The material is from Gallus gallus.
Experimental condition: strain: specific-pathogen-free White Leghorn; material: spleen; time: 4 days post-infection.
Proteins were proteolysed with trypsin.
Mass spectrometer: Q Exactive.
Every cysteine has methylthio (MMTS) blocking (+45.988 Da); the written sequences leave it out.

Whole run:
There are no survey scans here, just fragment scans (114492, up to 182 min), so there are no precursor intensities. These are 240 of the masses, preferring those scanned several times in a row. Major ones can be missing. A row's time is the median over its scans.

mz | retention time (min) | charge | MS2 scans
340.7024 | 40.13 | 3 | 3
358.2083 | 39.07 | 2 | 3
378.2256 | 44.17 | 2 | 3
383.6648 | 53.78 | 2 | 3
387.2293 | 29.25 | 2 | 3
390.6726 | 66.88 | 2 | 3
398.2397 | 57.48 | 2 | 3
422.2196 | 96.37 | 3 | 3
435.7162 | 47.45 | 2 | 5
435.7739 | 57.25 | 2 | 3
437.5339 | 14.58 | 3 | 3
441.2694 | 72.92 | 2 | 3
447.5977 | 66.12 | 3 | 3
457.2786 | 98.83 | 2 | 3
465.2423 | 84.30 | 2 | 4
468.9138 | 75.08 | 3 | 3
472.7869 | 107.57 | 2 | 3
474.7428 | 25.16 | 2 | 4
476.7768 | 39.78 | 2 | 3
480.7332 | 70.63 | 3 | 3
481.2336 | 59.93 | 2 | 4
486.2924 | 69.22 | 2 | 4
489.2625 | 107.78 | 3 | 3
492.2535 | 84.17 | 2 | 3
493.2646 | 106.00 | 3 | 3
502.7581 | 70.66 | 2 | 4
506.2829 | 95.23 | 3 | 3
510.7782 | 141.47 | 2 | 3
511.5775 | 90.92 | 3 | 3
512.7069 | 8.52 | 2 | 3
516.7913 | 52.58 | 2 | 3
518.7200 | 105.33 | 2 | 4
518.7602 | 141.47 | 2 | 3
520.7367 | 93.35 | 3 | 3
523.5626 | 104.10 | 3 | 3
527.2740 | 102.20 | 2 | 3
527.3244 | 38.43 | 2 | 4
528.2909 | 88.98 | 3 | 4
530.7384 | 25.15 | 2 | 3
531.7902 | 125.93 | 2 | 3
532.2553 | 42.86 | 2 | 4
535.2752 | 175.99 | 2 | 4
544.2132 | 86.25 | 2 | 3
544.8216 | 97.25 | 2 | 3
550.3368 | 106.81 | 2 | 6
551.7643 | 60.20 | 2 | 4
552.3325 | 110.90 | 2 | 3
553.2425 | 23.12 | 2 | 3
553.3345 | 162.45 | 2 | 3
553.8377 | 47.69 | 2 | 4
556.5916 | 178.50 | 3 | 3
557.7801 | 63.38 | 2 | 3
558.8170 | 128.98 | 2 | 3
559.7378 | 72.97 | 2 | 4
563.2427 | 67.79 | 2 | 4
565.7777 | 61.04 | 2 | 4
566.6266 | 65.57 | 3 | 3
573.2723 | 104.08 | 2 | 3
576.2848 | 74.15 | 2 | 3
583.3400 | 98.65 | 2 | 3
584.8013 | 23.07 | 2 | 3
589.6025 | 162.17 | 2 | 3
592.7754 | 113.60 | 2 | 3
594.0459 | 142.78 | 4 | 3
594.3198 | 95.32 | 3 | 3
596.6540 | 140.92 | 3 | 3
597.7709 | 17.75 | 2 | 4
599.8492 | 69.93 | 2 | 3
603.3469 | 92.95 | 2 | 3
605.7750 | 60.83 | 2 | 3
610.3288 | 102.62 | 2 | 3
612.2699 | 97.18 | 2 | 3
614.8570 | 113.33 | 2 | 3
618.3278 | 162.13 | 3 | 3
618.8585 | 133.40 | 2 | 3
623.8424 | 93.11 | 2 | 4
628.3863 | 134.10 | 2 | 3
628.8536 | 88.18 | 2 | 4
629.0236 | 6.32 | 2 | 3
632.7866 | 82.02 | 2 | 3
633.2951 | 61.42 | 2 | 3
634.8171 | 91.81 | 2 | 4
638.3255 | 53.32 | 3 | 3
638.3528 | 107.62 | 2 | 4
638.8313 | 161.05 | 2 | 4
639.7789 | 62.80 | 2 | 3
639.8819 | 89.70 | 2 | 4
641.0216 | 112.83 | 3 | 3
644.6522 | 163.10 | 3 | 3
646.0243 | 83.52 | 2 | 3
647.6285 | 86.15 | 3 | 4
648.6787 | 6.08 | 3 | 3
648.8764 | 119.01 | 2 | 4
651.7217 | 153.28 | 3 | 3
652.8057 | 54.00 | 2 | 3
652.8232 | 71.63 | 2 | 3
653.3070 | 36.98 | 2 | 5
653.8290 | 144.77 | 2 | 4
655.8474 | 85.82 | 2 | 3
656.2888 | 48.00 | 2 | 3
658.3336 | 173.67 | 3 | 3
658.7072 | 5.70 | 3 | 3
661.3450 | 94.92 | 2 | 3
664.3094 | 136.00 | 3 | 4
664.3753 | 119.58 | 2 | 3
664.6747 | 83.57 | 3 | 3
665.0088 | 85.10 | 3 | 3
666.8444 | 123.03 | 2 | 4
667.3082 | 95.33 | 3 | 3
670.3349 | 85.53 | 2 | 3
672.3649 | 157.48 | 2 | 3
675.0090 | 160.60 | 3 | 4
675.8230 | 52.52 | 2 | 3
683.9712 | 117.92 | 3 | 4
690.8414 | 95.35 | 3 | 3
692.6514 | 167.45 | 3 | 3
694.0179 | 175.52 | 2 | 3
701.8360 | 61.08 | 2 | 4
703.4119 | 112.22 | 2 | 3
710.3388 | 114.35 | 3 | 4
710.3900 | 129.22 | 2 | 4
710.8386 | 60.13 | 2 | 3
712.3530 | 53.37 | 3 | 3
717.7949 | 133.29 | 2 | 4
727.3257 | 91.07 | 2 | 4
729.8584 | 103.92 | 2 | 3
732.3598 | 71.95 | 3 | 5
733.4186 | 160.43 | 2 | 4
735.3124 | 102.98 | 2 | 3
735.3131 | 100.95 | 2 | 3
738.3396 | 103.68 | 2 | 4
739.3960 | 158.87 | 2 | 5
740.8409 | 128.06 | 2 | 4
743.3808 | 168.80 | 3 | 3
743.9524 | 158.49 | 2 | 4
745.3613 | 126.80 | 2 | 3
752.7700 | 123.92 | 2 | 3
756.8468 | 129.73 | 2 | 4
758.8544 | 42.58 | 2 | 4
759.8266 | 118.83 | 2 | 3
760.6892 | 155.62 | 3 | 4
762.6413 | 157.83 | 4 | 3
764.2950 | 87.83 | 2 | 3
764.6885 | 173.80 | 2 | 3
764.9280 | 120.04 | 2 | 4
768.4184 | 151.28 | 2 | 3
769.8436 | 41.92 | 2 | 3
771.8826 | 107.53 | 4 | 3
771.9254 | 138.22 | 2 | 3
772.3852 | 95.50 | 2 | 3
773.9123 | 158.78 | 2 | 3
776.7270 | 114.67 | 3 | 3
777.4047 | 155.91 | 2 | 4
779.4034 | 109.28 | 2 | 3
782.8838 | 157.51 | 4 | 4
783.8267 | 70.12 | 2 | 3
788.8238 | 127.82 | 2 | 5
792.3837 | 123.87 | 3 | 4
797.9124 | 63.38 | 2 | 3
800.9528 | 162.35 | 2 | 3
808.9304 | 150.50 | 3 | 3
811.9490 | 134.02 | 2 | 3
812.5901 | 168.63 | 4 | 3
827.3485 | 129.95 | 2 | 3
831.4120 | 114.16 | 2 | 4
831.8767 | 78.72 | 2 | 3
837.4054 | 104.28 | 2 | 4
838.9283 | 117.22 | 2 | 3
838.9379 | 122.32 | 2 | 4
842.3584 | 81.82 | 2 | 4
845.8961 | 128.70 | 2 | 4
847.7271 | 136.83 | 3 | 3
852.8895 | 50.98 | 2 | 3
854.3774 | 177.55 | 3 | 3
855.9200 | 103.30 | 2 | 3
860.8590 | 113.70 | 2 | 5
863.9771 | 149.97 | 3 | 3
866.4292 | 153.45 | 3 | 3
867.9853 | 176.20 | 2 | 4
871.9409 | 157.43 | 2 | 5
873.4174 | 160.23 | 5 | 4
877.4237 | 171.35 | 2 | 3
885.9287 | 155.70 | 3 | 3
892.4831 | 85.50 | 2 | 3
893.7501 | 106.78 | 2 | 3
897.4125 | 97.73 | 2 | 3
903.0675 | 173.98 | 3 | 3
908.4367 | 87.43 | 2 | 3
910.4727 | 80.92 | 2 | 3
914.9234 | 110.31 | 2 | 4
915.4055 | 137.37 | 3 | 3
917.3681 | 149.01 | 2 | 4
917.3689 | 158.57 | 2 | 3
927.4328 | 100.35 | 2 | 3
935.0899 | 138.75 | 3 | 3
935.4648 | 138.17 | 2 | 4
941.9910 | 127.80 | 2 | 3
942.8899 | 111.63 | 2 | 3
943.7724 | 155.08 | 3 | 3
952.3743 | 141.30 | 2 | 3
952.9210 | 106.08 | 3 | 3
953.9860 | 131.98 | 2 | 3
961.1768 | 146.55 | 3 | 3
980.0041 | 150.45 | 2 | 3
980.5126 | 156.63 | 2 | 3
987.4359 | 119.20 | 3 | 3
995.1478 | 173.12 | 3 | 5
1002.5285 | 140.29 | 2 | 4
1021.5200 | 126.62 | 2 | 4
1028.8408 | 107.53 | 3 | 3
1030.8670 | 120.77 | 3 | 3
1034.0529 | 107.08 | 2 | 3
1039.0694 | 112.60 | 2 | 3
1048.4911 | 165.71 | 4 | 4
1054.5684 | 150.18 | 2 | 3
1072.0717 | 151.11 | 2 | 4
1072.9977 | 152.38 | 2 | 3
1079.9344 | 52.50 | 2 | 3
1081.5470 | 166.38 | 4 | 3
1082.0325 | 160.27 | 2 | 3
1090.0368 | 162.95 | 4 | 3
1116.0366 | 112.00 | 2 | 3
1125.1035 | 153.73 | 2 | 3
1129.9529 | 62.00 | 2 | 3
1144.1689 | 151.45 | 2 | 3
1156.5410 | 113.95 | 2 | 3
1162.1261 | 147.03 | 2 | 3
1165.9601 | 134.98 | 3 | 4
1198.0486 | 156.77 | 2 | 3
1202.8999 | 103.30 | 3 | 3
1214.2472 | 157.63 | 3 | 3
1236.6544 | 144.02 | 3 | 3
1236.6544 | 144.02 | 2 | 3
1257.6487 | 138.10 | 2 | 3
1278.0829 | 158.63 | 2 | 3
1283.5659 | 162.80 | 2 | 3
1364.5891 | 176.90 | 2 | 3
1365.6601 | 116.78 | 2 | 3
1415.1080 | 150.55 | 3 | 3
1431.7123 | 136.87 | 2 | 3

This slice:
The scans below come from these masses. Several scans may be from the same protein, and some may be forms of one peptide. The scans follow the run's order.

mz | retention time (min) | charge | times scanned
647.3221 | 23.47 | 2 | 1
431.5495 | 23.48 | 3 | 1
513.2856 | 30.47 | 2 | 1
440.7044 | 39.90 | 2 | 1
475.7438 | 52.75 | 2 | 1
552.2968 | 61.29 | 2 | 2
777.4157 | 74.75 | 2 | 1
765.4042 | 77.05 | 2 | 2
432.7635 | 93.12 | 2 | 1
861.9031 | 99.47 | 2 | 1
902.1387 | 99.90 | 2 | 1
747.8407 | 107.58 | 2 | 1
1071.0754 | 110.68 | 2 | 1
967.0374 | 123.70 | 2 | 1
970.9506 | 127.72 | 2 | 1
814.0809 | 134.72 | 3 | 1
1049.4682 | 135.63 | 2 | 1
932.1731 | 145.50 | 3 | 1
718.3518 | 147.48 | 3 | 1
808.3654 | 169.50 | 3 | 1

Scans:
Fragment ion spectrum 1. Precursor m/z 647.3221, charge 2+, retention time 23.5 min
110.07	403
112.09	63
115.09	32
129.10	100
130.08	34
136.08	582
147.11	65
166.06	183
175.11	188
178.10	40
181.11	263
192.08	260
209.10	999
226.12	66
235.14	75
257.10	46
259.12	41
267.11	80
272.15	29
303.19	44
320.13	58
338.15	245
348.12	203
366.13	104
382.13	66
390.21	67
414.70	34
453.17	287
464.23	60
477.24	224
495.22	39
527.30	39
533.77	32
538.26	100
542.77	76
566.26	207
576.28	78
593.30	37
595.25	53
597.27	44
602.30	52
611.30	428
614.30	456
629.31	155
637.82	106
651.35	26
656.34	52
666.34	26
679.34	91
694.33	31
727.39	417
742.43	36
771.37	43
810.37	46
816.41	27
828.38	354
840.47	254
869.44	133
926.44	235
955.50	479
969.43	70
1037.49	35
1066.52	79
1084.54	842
Best hit: AHEDIIHSSGAR picked at isotope +1 - 99%
Peak labels: {"y(4)": 390.21, "y(5)": 477.24, "y(6)": 614.30, "y(7)": 727.39, "y(8)": 840.47, "y(9)": 955.50, "y(10)": 1084.54, "y(10) 2+": 542.77, "y(11) 2+": 611.30, "b(2)": 209.10, "b(3)": 338.15, "b(4)": 453.17, "b(5)": 566.26, "b(6)": 679.34, "b(7)": 816.41, "y(6)-NH3": 597.27, "y(10)-H2O": 1066.52, "y(11)-H2O 2+": 602.30, "b(3)-H2O": 320.13, "a(2)": 181.11, "a(5)": 538.26, "p-H2O 2+": 637.82, "int HE": 267.11, "int HED": 382.13, "int HEDI": 495.22, "imm. H": 110.07, "imm. R-NH3": 112.09}

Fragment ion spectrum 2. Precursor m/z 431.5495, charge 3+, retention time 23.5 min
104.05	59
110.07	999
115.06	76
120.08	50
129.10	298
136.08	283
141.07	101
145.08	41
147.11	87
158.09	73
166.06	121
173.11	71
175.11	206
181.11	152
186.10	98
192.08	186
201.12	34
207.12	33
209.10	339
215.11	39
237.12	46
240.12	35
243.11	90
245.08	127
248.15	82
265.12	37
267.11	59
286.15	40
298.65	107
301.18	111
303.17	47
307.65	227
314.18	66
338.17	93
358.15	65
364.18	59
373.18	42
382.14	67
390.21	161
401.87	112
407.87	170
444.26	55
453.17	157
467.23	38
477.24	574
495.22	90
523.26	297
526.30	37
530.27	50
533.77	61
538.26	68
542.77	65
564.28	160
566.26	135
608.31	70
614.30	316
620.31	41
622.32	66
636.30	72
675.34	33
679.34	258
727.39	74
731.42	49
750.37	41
Best hit: AHEDIIHSSGAR - 99%
Peak labels: {"y(4)": 390.21, "y(5)": 477.24, "y(6)": 614.30, "y(6) 2+": 307.65, "y(7)": 727.39, "y(10) 2+": 542.77, "y(11) 3+": 407.87, "b(2)": 209.10, "b(4)": 453.17, "b(5)": 566.26, "b(6)": 679.34, "y(1)-NH3": 158.09, "y(3)-NH3": 286.15, "y(4)-NH3": 373.18, "y(6)-H2O 2+": 298.65, "y(10)-H2O 2+": 533.77, "a(2)": 181.11, "a(5)": 538.26, "int HE": 267.11, "int HEDI": 495.22, "imm. H": 110.07}

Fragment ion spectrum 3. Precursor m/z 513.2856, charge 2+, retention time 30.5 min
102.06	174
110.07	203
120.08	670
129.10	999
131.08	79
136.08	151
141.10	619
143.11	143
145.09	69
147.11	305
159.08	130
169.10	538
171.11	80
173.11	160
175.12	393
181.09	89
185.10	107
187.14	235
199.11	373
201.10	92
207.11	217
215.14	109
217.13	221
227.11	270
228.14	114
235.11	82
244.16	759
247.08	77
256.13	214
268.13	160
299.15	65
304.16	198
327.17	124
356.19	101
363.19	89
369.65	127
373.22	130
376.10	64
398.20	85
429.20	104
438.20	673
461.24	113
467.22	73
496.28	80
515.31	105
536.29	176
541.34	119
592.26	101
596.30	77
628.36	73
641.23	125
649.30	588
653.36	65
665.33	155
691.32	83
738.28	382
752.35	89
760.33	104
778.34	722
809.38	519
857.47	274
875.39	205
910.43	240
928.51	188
Best hit: none found

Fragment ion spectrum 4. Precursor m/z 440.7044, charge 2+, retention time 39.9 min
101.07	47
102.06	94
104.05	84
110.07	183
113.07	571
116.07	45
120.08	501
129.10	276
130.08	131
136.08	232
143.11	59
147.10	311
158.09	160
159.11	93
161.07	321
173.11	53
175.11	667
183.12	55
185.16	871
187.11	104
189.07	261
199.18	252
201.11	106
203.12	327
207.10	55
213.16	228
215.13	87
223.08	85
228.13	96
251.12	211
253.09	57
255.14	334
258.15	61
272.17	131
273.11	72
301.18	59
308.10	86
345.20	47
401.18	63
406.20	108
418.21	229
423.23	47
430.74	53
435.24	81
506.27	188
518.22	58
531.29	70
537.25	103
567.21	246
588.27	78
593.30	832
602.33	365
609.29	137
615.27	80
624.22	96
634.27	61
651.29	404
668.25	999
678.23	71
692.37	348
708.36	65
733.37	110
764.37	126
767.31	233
Best hit: IVTCGADR - 99%
Peak labels: {"y(4)": 418.21, "y(5)": 567.21, "y(6)": 668.25, "y(7)": 767.31, "b(2)": 213.16, "y(1)-NH3": 158.09, "y(4)-NH3": 401.18, "a(2)": 185.16}

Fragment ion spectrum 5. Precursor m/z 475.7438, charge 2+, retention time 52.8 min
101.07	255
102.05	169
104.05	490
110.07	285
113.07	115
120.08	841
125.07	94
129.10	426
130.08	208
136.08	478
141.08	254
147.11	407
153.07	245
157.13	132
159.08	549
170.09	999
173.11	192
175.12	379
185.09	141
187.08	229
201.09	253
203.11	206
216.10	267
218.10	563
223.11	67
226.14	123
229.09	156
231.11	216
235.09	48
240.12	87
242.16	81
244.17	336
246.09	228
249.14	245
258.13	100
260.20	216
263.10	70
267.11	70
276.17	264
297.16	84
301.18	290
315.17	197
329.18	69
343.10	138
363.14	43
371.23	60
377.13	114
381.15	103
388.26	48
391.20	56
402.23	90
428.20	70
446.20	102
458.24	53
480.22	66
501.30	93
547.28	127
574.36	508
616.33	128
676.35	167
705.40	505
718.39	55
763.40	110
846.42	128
Best hit: NMMVSQLK - 95%
Peak labels: {"y(2)": 260.20, "y(3)": 388.26, "y(5)": 574.36, "y(6)": 705.40, "b(2)": 246.09, "b(3)": 377.13, "y(3)-NH3": 371.23, "a(2)": 218.10, "imm. M": 104.05}

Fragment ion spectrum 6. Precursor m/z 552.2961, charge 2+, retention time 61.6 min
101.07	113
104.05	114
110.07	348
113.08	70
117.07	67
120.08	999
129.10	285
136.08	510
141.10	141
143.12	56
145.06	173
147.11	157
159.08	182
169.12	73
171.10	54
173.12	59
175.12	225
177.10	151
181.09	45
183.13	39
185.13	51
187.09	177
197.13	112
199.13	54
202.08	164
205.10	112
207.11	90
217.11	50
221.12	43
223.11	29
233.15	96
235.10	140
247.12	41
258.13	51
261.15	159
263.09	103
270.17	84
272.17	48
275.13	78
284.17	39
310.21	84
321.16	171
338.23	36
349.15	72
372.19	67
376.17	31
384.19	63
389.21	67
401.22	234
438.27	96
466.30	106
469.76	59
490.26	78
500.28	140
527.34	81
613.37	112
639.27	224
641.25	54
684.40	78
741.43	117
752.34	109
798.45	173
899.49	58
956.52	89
Best hit: FGTGGALVPER - 99%
Peak labels: {"y(1)": 175.12, "y(3)": 401.22, "y(4)": 500.28, "y(5)": 613.37, "y(6)": 684.40, "y(7)": 741.43, "y(8)": 798.45, "y(9)": 899.49, "y(10)": 956.52, "b(2)": 205.10, "y(3)-NH3": 384.19, "y(10)-H2O 2+": 469.76, "b(2)-H2O": 187.09, "a(2)": 177.10, "int LVP": 310.21, "imm. F": 120.08}

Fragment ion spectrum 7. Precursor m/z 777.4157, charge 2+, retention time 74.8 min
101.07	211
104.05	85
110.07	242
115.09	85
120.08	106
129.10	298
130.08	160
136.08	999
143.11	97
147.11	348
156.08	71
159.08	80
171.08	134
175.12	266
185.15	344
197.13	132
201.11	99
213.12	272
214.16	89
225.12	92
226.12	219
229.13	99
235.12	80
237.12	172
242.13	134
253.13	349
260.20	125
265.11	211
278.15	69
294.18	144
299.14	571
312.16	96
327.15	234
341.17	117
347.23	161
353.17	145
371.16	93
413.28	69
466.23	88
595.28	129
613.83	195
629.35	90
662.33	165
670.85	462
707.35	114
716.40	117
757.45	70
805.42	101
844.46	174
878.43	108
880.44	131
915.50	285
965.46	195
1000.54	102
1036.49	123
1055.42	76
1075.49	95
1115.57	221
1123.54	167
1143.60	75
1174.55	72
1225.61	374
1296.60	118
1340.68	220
Best hit: VLDPDVAQQTAQLR - 75% or VIPQDNEQVEIIR picked at isotope +1 - 5%
More than one peptide fits the precursor and some of the fragments.
Peak labels, assuming the first: {"y(1)": 175.12, "y(6)": 716.40, "y(7)": 844.46, "y(8)": 915.50, "y(11) 2+": 613.83, "y(12)-H2O 2+": 662.33, "imm. Q": 101.07}
Apparently also in the isolation window: YYTSASGDEMVSLK (2+, m/z 775.86): y(1) 147.11, y(2) 260.20, y(3) 347.23, y(8) 878.43, y(9) 965.46, y(10) 1036.49

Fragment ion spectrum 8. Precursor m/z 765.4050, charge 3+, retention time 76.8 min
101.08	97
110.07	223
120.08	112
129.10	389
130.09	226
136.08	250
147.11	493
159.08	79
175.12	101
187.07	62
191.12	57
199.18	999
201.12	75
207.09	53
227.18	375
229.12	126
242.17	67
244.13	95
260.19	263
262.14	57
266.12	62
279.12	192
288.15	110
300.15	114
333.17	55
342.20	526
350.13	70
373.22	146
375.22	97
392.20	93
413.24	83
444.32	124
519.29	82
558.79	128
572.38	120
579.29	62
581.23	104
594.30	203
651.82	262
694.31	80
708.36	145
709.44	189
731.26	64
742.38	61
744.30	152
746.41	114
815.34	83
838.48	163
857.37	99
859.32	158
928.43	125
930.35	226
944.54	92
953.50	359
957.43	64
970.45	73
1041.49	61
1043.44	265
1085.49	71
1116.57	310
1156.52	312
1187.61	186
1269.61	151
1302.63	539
Best hit: no reliable match

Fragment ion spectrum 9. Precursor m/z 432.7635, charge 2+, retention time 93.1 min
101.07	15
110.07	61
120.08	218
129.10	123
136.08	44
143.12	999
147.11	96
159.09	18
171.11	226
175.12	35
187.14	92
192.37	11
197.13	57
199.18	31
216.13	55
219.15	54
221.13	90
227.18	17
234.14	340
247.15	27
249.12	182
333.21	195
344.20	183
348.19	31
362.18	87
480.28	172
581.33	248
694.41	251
Best hit: GLLTFVSK - 99%
Peak labels: {"y(1)": 147.11, "y(2)": 234.14, "y(3)": 333.21, "y(4)": 480.28, "y(5)": 581.33, "y(6)": 694.41, "b(2)": 171.11, "y(1)-H2O": 129.10, "y(2)-H2O": 216.13, "a(2)": 143.12, "int LL-CO": 199.18, "int FV-CO": 219.15, "int TF-CO": 221.13, "int LL": 227.18, "int FV": 247.15, "int TF": 249.12, "int TFV": 348.19, "imm. F": 120.08}

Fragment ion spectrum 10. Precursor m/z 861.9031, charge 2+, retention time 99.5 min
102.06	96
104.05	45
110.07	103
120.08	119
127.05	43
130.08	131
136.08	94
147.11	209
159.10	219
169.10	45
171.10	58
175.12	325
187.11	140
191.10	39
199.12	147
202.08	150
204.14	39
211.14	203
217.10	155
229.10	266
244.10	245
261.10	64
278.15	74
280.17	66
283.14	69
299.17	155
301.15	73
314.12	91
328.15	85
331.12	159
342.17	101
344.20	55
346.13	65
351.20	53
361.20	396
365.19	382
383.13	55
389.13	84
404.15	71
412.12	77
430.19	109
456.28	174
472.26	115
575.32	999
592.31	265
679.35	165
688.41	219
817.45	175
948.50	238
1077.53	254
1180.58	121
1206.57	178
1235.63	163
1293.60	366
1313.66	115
Best hit: VSNESEEMELPISMK - 99%
Peak labels: {"y(1)": 147.11, "y(2)": 278.15, "y(3)": 365.19, "y(5)": 575.32, "y(6)": 688.41, "y(7)": 817.45, "y(8)": 948.50, "y(9)": 1077.53, "y(10)": 1206.57, "y(11)": 1293.60, "b(2)": 187.11, "b(3)": 301.15, "b(4)": 430.19, "b(2)-H2O": 169.10, "b(3)-H2O": 283.14, "int SN": 202.08, "int SNE": 331.12, "imm. E": 102.06, "imm. M": 104.05}

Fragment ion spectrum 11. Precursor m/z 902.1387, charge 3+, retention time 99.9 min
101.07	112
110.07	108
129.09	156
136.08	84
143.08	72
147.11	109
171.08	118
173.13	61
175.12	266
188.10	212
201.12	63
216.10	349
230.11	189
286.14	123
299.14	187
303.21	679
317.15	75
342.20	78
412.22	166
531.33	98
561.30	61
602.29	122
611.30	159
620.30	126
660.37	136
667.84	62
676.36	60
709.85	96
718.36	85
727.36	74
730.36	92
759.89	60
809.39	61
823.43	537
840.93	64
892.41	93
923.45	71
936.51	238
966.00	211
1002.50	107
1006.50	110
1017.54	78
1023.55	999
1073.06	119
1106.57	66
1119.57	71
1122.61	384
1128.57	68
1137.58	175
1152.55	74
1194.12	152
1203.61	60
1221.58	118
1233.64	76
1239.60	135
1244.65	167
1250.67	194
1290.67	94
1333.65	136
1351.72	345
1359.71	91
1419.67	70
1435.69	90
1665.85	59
Best hit: NTTLETLHQNSITQVSIYEIDKR picked at isotope +1 - 99%
Peak labels: {"y(1)": 175.12, "y(2)": 303.21, "y(4)": 531.33, "y(5)": 660.37, "y(6)": 823.43, "y(6) 2+": 412.22, "y(7)": 936.51, "y(8)": 1023.55, "y(9)": 1122.61, "y(10)": 1250.67, "y(11)": 1351.72, "y(11) 2+": 676.36, "y(14)": 1665.85, "y(16) 2+": 966.00, "y(18) 2+": 1073.06, "y(19) 2+": 1137.58, "y(20) 2+": 1194.12, "y(21) 2+": 1244.65, "b(2)": 216.10, "b(3)": 317.15, "b(10)": 1152.55, "b(11)": 1239.60, "b(11) 2+": 620.30, "b(13) 2+": 727.36, "b(15) 2+": 840.93, "y(8)-NH3": 1006.50, "y(10)-NH3": 1233.64, "y(19)-H2O 2+": 1128.57, "b(3)-H2O": 299.14, "b(11)-H2O": 1221.58, "b(11)-H2O 2+": 611.30, "b(12)-H2O 2+": 667.84, "b(13)-H2O": 1435.69, "b(13)-H2O 2+": 718.36, "a(2)": 188.10, "int SI-CO": 173.13, "int SI": 201.12, "imm. Q": 101.07, "imm. H": 110.07, "imm. Y": 136.08}

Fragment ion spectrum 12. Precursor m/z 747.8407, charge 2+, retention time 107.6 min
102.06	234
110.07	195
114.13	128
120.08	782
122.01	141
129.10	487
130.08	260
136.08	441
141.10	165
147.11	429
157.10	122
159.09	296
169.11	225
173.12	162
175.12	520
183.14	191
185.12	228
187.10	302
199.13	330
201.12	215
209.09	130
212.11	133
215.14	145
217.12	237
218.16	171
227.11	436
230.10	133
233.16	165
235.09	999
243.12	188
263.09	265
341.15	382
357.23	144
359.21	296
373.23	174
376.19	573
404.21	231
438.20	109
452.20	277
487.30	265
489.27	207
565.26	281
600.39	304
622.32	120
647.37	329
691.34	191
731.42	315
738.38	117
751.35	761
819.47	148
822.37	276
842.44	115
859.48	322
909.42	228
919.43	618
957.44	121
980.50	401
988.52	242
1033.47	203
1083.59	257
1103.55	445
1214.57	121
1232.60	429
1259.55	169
Best hit: CLEDEQMLQAIR - 99%
Peak labels: {"y(1)": 175.12, "y(4)": 487.30, "y(5)": 600.39, "y(6)": 731.42, "y(7)": 859.48, "y(8)": 988.52, "y(9)": 1103.55, "y(10)": 1232.60, "b(2)": 263.09, "a(1)": 122.01, "a(2)": 235.09, "imm. E": 102.06}
Apparently also in the isolation window: KTPPNEALEPENPAWICQR (3+, m/z 747.03): y(4) 565.26, b(7) 738.38, y(6) 822.37, y(7) 919.43, b(9) 980.50, y(8) 1033.47

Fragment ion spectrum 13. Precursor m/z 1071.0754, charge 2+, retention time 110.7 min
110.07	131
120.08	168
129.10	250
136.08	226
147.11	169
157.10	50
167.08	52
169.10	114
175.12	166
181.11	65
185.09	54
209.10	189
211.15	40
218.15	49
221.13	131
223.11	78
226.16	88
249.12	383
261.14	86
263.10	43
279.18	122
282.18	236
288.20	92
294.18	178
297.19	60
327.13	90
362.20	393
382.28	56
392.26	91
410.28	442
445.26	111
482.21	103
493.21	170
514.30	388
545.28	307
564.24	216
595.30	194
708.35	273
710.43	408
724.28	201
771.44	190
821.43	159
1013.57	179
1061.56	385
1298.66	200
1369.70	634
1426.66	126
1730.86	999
Best hit: KPALPYTPGSDVAGVIEGVGGR picked at isotope +1 - 90%
Peak labels: {"y(1)": 175.12, "y(5)": 445.26, "y(11)": 1013.57, "y(15)": 1369.70, "y(18)": 1730.86, "b(2)": 226.16, "b(3)": 297.19, "b(4)": 410.28, "b(7)": 771.44, "b(3)-H2O": 279.18, "b(4)-H2O": 392.26, "a(4)": 382.28, "p-H2O 2+": 1061.56, "int PAL": 282.18, "imm. Y": 136.08}

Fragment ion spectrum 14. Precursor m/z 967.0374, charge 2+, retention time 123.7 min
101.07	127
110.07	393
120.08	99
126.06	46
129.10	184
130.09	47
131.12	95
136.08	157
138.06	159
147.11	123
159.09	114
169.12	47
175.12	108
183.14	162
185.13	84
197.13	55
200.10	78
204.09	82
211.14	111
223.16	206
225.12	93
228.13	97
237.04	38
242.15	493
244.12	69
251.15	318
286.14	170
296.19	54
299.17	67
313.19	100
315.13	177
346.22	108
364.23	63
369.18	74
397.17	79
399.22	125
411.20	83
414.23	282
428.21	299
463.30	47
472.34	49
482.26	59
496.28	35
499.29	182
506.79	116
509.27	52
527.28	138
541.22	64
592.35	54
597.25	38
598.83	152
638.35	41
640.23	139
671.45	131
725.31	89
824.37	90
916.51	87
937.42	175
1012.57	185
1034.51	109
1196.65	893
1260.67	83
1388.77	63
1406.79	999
Best hit: LQADVPIPSPEDAQVLIK - 99%
Peak labels: {"y(1)": 147.11, "y(4)": 472.34, "y(6)": 671.45, "y(9)": 1012.57, "y(9) 2+": 506.79, "y(11)": 1196.65, "y(11) 2+": 598.83, "y(13)": 1406.79, "b(2)": 242.15, "b(3)": 313.19, "b(4)": 428.21, "b(5)": 527.28, "y(1)-NH3": 130.09, "y(13)-H2O": 1388.77, "b(5)-H2O": 509.27, "a(5)": 499.29, "int VP": 197.13, "int QA": 200.10, "int PI": 211.14, "int QV": 228.13, "int ADV": 286.14, "int AQV": 299.17, "int PEDAQ": 541.22, "int PSPEDA": 597.25, "imm. Q": 101.07}

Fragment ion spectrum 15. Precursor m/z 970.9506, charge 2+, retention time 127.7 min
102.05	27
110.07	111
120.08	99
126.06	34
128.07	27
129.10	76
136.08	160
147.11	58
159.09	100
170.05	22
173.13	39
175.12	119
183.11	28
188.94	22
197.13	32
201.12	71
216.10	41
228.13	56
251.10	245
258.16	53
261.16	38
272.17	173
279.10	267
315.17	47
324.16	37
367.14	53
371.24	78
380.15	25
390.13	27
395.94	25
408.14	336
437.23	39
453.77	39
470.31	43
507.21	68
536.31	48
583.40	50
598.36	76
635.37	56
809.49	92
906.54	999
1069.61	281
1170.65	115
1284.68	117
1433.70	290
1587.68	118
Best hit: DYEVCNTYPPEIVVPR picked at isotope +1 - 99%
Peak labels: {"y(1)": 175.12, "y(2)": 272.17, "y(3)": 371.24, "y(4)": 470.31, "y(5)": 583.40, "y(7)": 809.49, "y(8)": 906.54, "y(8) 2+": 453.77, "y(9)": 1069.61, "y(10)": 1170.65, "y(11)": 1284.68, "y(12)": 1433.70, "b(2)": 279.10, "b(3)": 408.14, "b(4)": 507.21, "b(3)-H2O": 390.13, "a(2)": 251.10, "a(3)": 380.15, "int VP": 197.13, "int NT": 216.10, "int PPE": 324.16, "int PPEIV": 536.31, "int PPEIVV": 635.37, "imm. Y": 136.08}

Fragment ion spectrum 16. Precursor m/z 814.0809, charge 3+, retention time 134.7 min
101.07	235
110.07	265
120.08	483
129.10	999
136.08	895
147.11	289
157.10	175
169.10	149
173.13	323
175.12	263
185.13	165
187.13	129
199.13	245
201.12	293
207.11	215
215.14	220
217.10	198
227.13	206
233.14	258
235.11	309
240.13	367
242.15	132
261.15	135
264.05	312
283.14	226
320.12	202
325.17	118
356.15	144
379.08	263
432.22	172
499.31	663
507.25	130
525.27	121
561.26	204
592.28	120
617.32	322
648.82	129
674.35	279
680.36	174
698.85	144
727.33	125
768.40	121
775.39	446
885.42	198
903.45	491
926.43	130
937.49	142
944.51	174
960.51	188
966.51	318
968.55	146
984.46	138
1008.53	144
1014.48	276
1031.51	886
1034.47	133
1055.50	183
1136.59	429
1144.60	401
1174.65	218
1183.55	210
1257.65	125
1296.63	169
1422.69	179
Best hit: EKPGEQSEVAQLIQQTLEQER - 99%
Peak labels: {"y(1)": 175.12, "y(3)": 432.22, "y(4)": 561.26, "y(5)": 674.35, "y(6)": 775.39, "y(7)": 903.45, "y(8)": 1031.51, "y(9)": 1144.60, "b(9)": 984.46, "b(10)": 1055.50, "b(11)": 1183.55, "b(11) 2+": 592.28, "b(12) 2+": 648.82, "y(8)-NH3": 1014.48, "y(8)-H2O 2+": 507.25, "imm. Q": 101.07}

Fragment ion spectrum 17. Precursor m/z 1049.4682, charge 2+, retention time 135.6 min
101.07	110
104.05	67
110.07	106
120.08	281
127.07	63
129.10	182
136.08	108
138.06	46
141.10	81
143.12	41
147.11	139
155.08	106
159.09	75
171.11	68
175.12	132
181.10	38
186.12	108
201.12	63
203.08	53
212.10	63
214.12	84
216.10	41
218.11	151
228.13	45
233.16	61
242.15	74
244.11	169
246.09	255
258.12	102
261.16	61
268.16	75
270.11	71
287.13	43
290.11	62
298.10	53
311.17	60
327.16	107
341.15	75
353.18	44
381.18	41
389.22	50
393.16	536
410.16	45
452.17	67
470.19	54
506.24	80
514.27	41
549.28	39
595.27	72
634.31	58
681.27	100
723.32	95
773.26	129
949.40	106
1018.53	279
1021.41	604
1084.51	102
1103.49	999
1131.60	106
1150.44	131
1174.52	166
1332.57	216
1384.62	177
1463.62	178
Best hit: NMFLQMGTAPGPEGACDLAK picked at isotope +1 - 99%
Peak labels: {"y(1)": 147.11, "y(5)": 595.27, "y(7)": 723.32, "y(9)": 949.40, "y(11)": 1103.49, "y(12)": 1174.52, "y(14)": 1332.57, "y(15)": 1463.62, "b(2)": 246.09, "b(3)": 393.16, "b(4)": 506.24, "b(5)": 634.31, "y(1)-H2O": 129.10, "y(2)-NH3": 201.12, "int PG": 155.08, "int LQ": 242.15, "int GPEG": 341.15, "int PGPE": 381.18, "int FLQ": 389.22, "imm. M": 104.05, "imm. F": 120.08}

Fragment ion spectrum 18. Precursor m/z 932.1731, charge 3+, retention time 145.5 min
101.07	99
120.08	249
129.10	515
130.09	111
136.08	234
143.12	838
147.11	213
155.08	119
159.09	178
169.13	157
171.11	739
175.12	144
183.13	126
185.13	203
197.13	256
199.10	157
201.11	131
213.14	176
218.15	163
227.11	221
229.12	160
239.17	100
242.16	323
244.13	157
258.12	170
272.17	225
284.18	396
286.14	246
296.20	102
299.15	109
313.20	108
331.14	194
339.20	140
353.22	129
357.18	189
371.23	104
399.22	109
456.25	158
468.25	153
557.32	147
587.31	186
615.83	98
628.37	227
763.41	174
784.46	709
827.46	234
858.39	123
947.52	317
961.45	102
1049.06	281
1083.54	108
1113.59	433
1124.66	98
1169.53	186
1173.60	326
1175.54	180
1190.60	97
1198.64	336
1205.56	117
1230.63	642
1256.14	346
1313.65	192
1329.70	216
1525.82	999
Best hit: AVLDGIESGWLKPVVGPEYPLQEVAK - 99%
Peak labels: {"y(1)": 147.11, "y(2)": 218.15, "y(7)": 784.46, "y(8)": 947.52, "y(10)": 1173.60, "y(10) 2+": 587.31, "y(11)": 1230.63, "y(11) 2+": 615.83, "y(12)": 1329.70, "y(14)": 1525.82, "y(14) 2+": 763.41, "y(15) 2+": 827.46, "y(19) 2+": 1049.06, "y(20) 2+": 1113.59, "y(22) 2+": 1198.64, "y(23) 2+": 1256.14, "b(2)": 171.11, "b(4)": 399.22, "b(5)": 456.25, "y(1)-H2O": 129.10, "y(1)-NH3": 130.09, "a(2)": 143.12, "a(4)": 371.23, "int GP": 155.08, "int PV": 197.13, "int LD": 229.12, "int LDG": 286.14, "int PVV": 296.20, "int SGW": 331.14, "int PLQ": 339.20, "int PVVG": 353.22, "int QEV": 357.18, "int PLQE": 468.25, "imm. Q": 101.07, "imm. Y": 136.08, "imm. W": 159.09}

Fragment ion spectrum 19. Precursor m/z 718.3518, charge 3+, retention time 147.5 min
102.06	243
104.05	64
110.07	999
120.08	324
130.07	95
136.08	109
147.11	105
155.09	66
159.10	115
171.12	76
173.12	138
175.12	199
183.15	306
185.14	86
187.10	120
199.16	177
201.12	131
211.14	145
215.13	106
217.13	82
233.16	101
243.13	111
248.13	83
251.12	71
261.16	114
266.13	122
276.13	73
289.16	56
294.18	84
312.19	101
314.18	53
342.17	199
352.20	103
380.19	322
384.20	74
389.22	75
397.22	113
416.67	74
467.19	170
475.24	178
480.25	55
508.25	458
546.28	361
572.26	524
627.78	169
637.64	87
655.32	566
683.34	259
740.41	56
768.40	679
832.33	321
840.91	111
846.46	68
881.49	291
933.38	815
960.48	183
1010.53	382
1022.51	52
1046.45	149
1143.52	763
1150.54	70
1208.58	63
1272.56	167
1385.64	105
Best hit: (+42.01)-SLHQFLLEPITCHAWNR - 99%
Peak labels: {"y(1)": 175.12, "y(2)": 289.16, "y(3)": 475.24, "y(4)": 546.28, "y(5)": 683.34, "y(5) 2+": 342.17, "y(6)": 832.33, "y(6) 2+": 416.67, "y(7)": 933.38, "y(7) 2+": 467.19, "y(9)": 1143.52, "y(9) 2+": 572.26, "y(10)": 1272.56, "y(11)": 1385.64, "y(15) 3+": 637.64, "b(2)": 243.13, "b(3)": 380.19, "b(4)": 508.25, "b(5)": 655.32, "b(6)": 768.40, "b(7)": 881.49, "b(8)": 1010.53, "y(10)-H2O 2+": 627.78, "a(1)": 102.06, "a(3)": 352.20, "a(6)": 740.41, "int FL": 261.16, "int HQ": 266.13, "int QF": 276.13, "int QFL": 389.22, "imm. H": 110.07, "imm. F": 120.08}

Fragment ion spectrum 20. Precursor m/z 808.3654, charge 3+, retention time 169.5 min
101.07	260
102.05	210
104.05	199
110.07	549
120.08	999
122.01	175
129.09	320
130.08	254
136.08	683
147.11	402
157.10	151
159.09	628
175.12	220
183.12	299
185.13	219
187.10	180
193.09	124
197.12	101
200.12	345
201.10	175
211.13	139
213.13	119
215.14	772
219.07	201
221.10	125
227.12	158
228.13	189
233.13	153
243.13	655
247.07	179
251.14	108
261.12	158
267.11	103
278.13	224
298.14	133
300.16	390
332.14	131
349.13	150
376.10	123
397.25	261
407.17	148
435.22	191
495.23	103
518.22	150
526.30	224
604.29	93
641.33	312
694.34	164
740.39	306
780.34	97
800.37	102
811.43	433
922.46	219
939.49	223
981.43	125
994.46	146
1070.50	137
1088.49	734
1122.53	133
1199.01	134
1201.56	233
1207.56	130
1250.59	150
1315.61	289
Best hit: LEGYWMEAQNLCQAVDEHLK - 99%
Peak labels: {"y(1)": 147.11, "y(3)": 397.25, "y(4)": 526.30, "y(5)": 641.33, "y(6)": 740.39, "y(7)": 811.43, "y(8)": 939.49, "y(9)": 1088.49, "y(10)": 1201.56, "y(11)": 1315.61, "b(2)": 243.13, "b(3)": 300.16, "b(6)": 780.34, "y(8)-NH3": 922.46, "a(2)": 215.14, "int NL": 228.13, "int EH": 267.11, "int GYW": 407.17, "imm. Q": 101.07, "imm. E": 102.05, "imm. M": 104.05, "imm. H": 110.07, "imm. Y": 136.08, "imm. W": 159.09}

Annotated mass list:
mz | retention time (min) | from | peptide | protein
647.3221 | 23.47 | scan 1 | AHEDIIHSSGAR picked at isotope +1 | Quinone oxidoreductase (Q5ZHT3)
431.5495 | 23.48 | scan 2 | AHEDIIHSSGAR | Quinone oxidoreductase (Q5ZHT3)
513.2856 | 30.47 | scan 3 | no label | -
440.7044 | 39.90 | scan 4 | IVTCGADR | ARPC1A
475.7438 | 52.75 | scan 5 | NMMVSQLK | ARPC1A
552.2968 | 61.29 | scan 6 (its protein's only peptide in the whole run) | FGTGGALVPER | TCEB3 (rests on one peptide)
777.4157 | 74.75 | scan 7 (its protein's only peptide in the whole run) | VLDPDVAQQTAQLR (uncertain) | IFT20, if the peptide is right (rests on one peptide)
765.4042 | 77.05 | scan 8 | no label | -
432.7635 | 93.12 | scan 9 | GLLTFVSK | ARPC1A
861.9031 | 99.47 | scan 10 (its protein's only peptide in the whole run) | VSNESEEMELPISMK | Ig-like domain-containing protein (Q5ZKJ6) (rests on one peptide)
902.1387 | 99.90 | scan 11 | NTTLETLHQNSITQVSIYEIDKR picked at isotope +1 | ARPC1A
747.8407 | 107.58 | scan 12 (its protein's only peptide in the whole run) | CLEDEQMLQAIR | MTMR8 (rests on one peptide)
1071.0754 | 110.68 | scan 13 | KPALPYTPGSDVAGVIEGVGGR picked at isotope +1 | Quinone oxidoreductase (Q5ZHT3)
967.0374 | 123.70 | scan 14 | LQADVPIPSPEDAQVLIK | Quinone oxidoreductase (Q5ZHT3)
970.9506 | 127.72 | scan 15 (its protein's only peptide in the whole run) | DYEVCNTYPPEIVVPR picked at isotope +1 | MTMR8 (rests on one peptide)
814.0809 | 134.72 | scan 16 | EKPGEQSEVAQLIQQTLEQER | PPP1R19B
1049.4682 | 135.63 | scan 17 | NMFLQMGTAPGPEGACDLAK picked at isotope +1 | PPP1R19B
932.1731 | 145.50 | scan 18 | AVLDGIESGWLKPVVGPEYPLQEVAK | Quinone oxidoreductase (Q5ZHT3)
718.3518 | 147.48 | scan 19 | (+42.01)-SLHQFLLEPITCHAWNR | ARPC1A
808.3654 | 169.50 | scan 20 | LEGYWMEAQNLCQAVDEHLK | PPP1R19B

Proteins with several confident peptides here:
- Scans 1, 2, 13, 14 and 18: 4 peptides of Quinone oxidoreductase (RCJMB04_33h20, Q5ZHT3). These scans cover residues 26-43, 64-85 and 287-324 of its 331 residues.
- Scans 4, 5, 9, 11 and 19: 5 peptides of Actin-related protein 2/3 complex subunit (ARPC1A, A0A8V0ZJ54). These scans cover residues 2-18, 67-74, 236-243, 278-285 and 316-338 of its 383 residues.
- Scans 12 and 15: 2 peptides of Phosphatidylinositol-3,5-bisphosphate 3-phosphatase MTMR8 (MTMR8, Q5F452). These scans cover residues 154-169 and 216-227 of its 629 residues.
- Scans 16, 17 and 20: 3 peptides of Protein phosphatase 1 regulatory subunit 9B (PPP1R19B, A0A8V1A9K0). These scans cover residues 70-89, 560-580 and 700-719 of its 788 residues.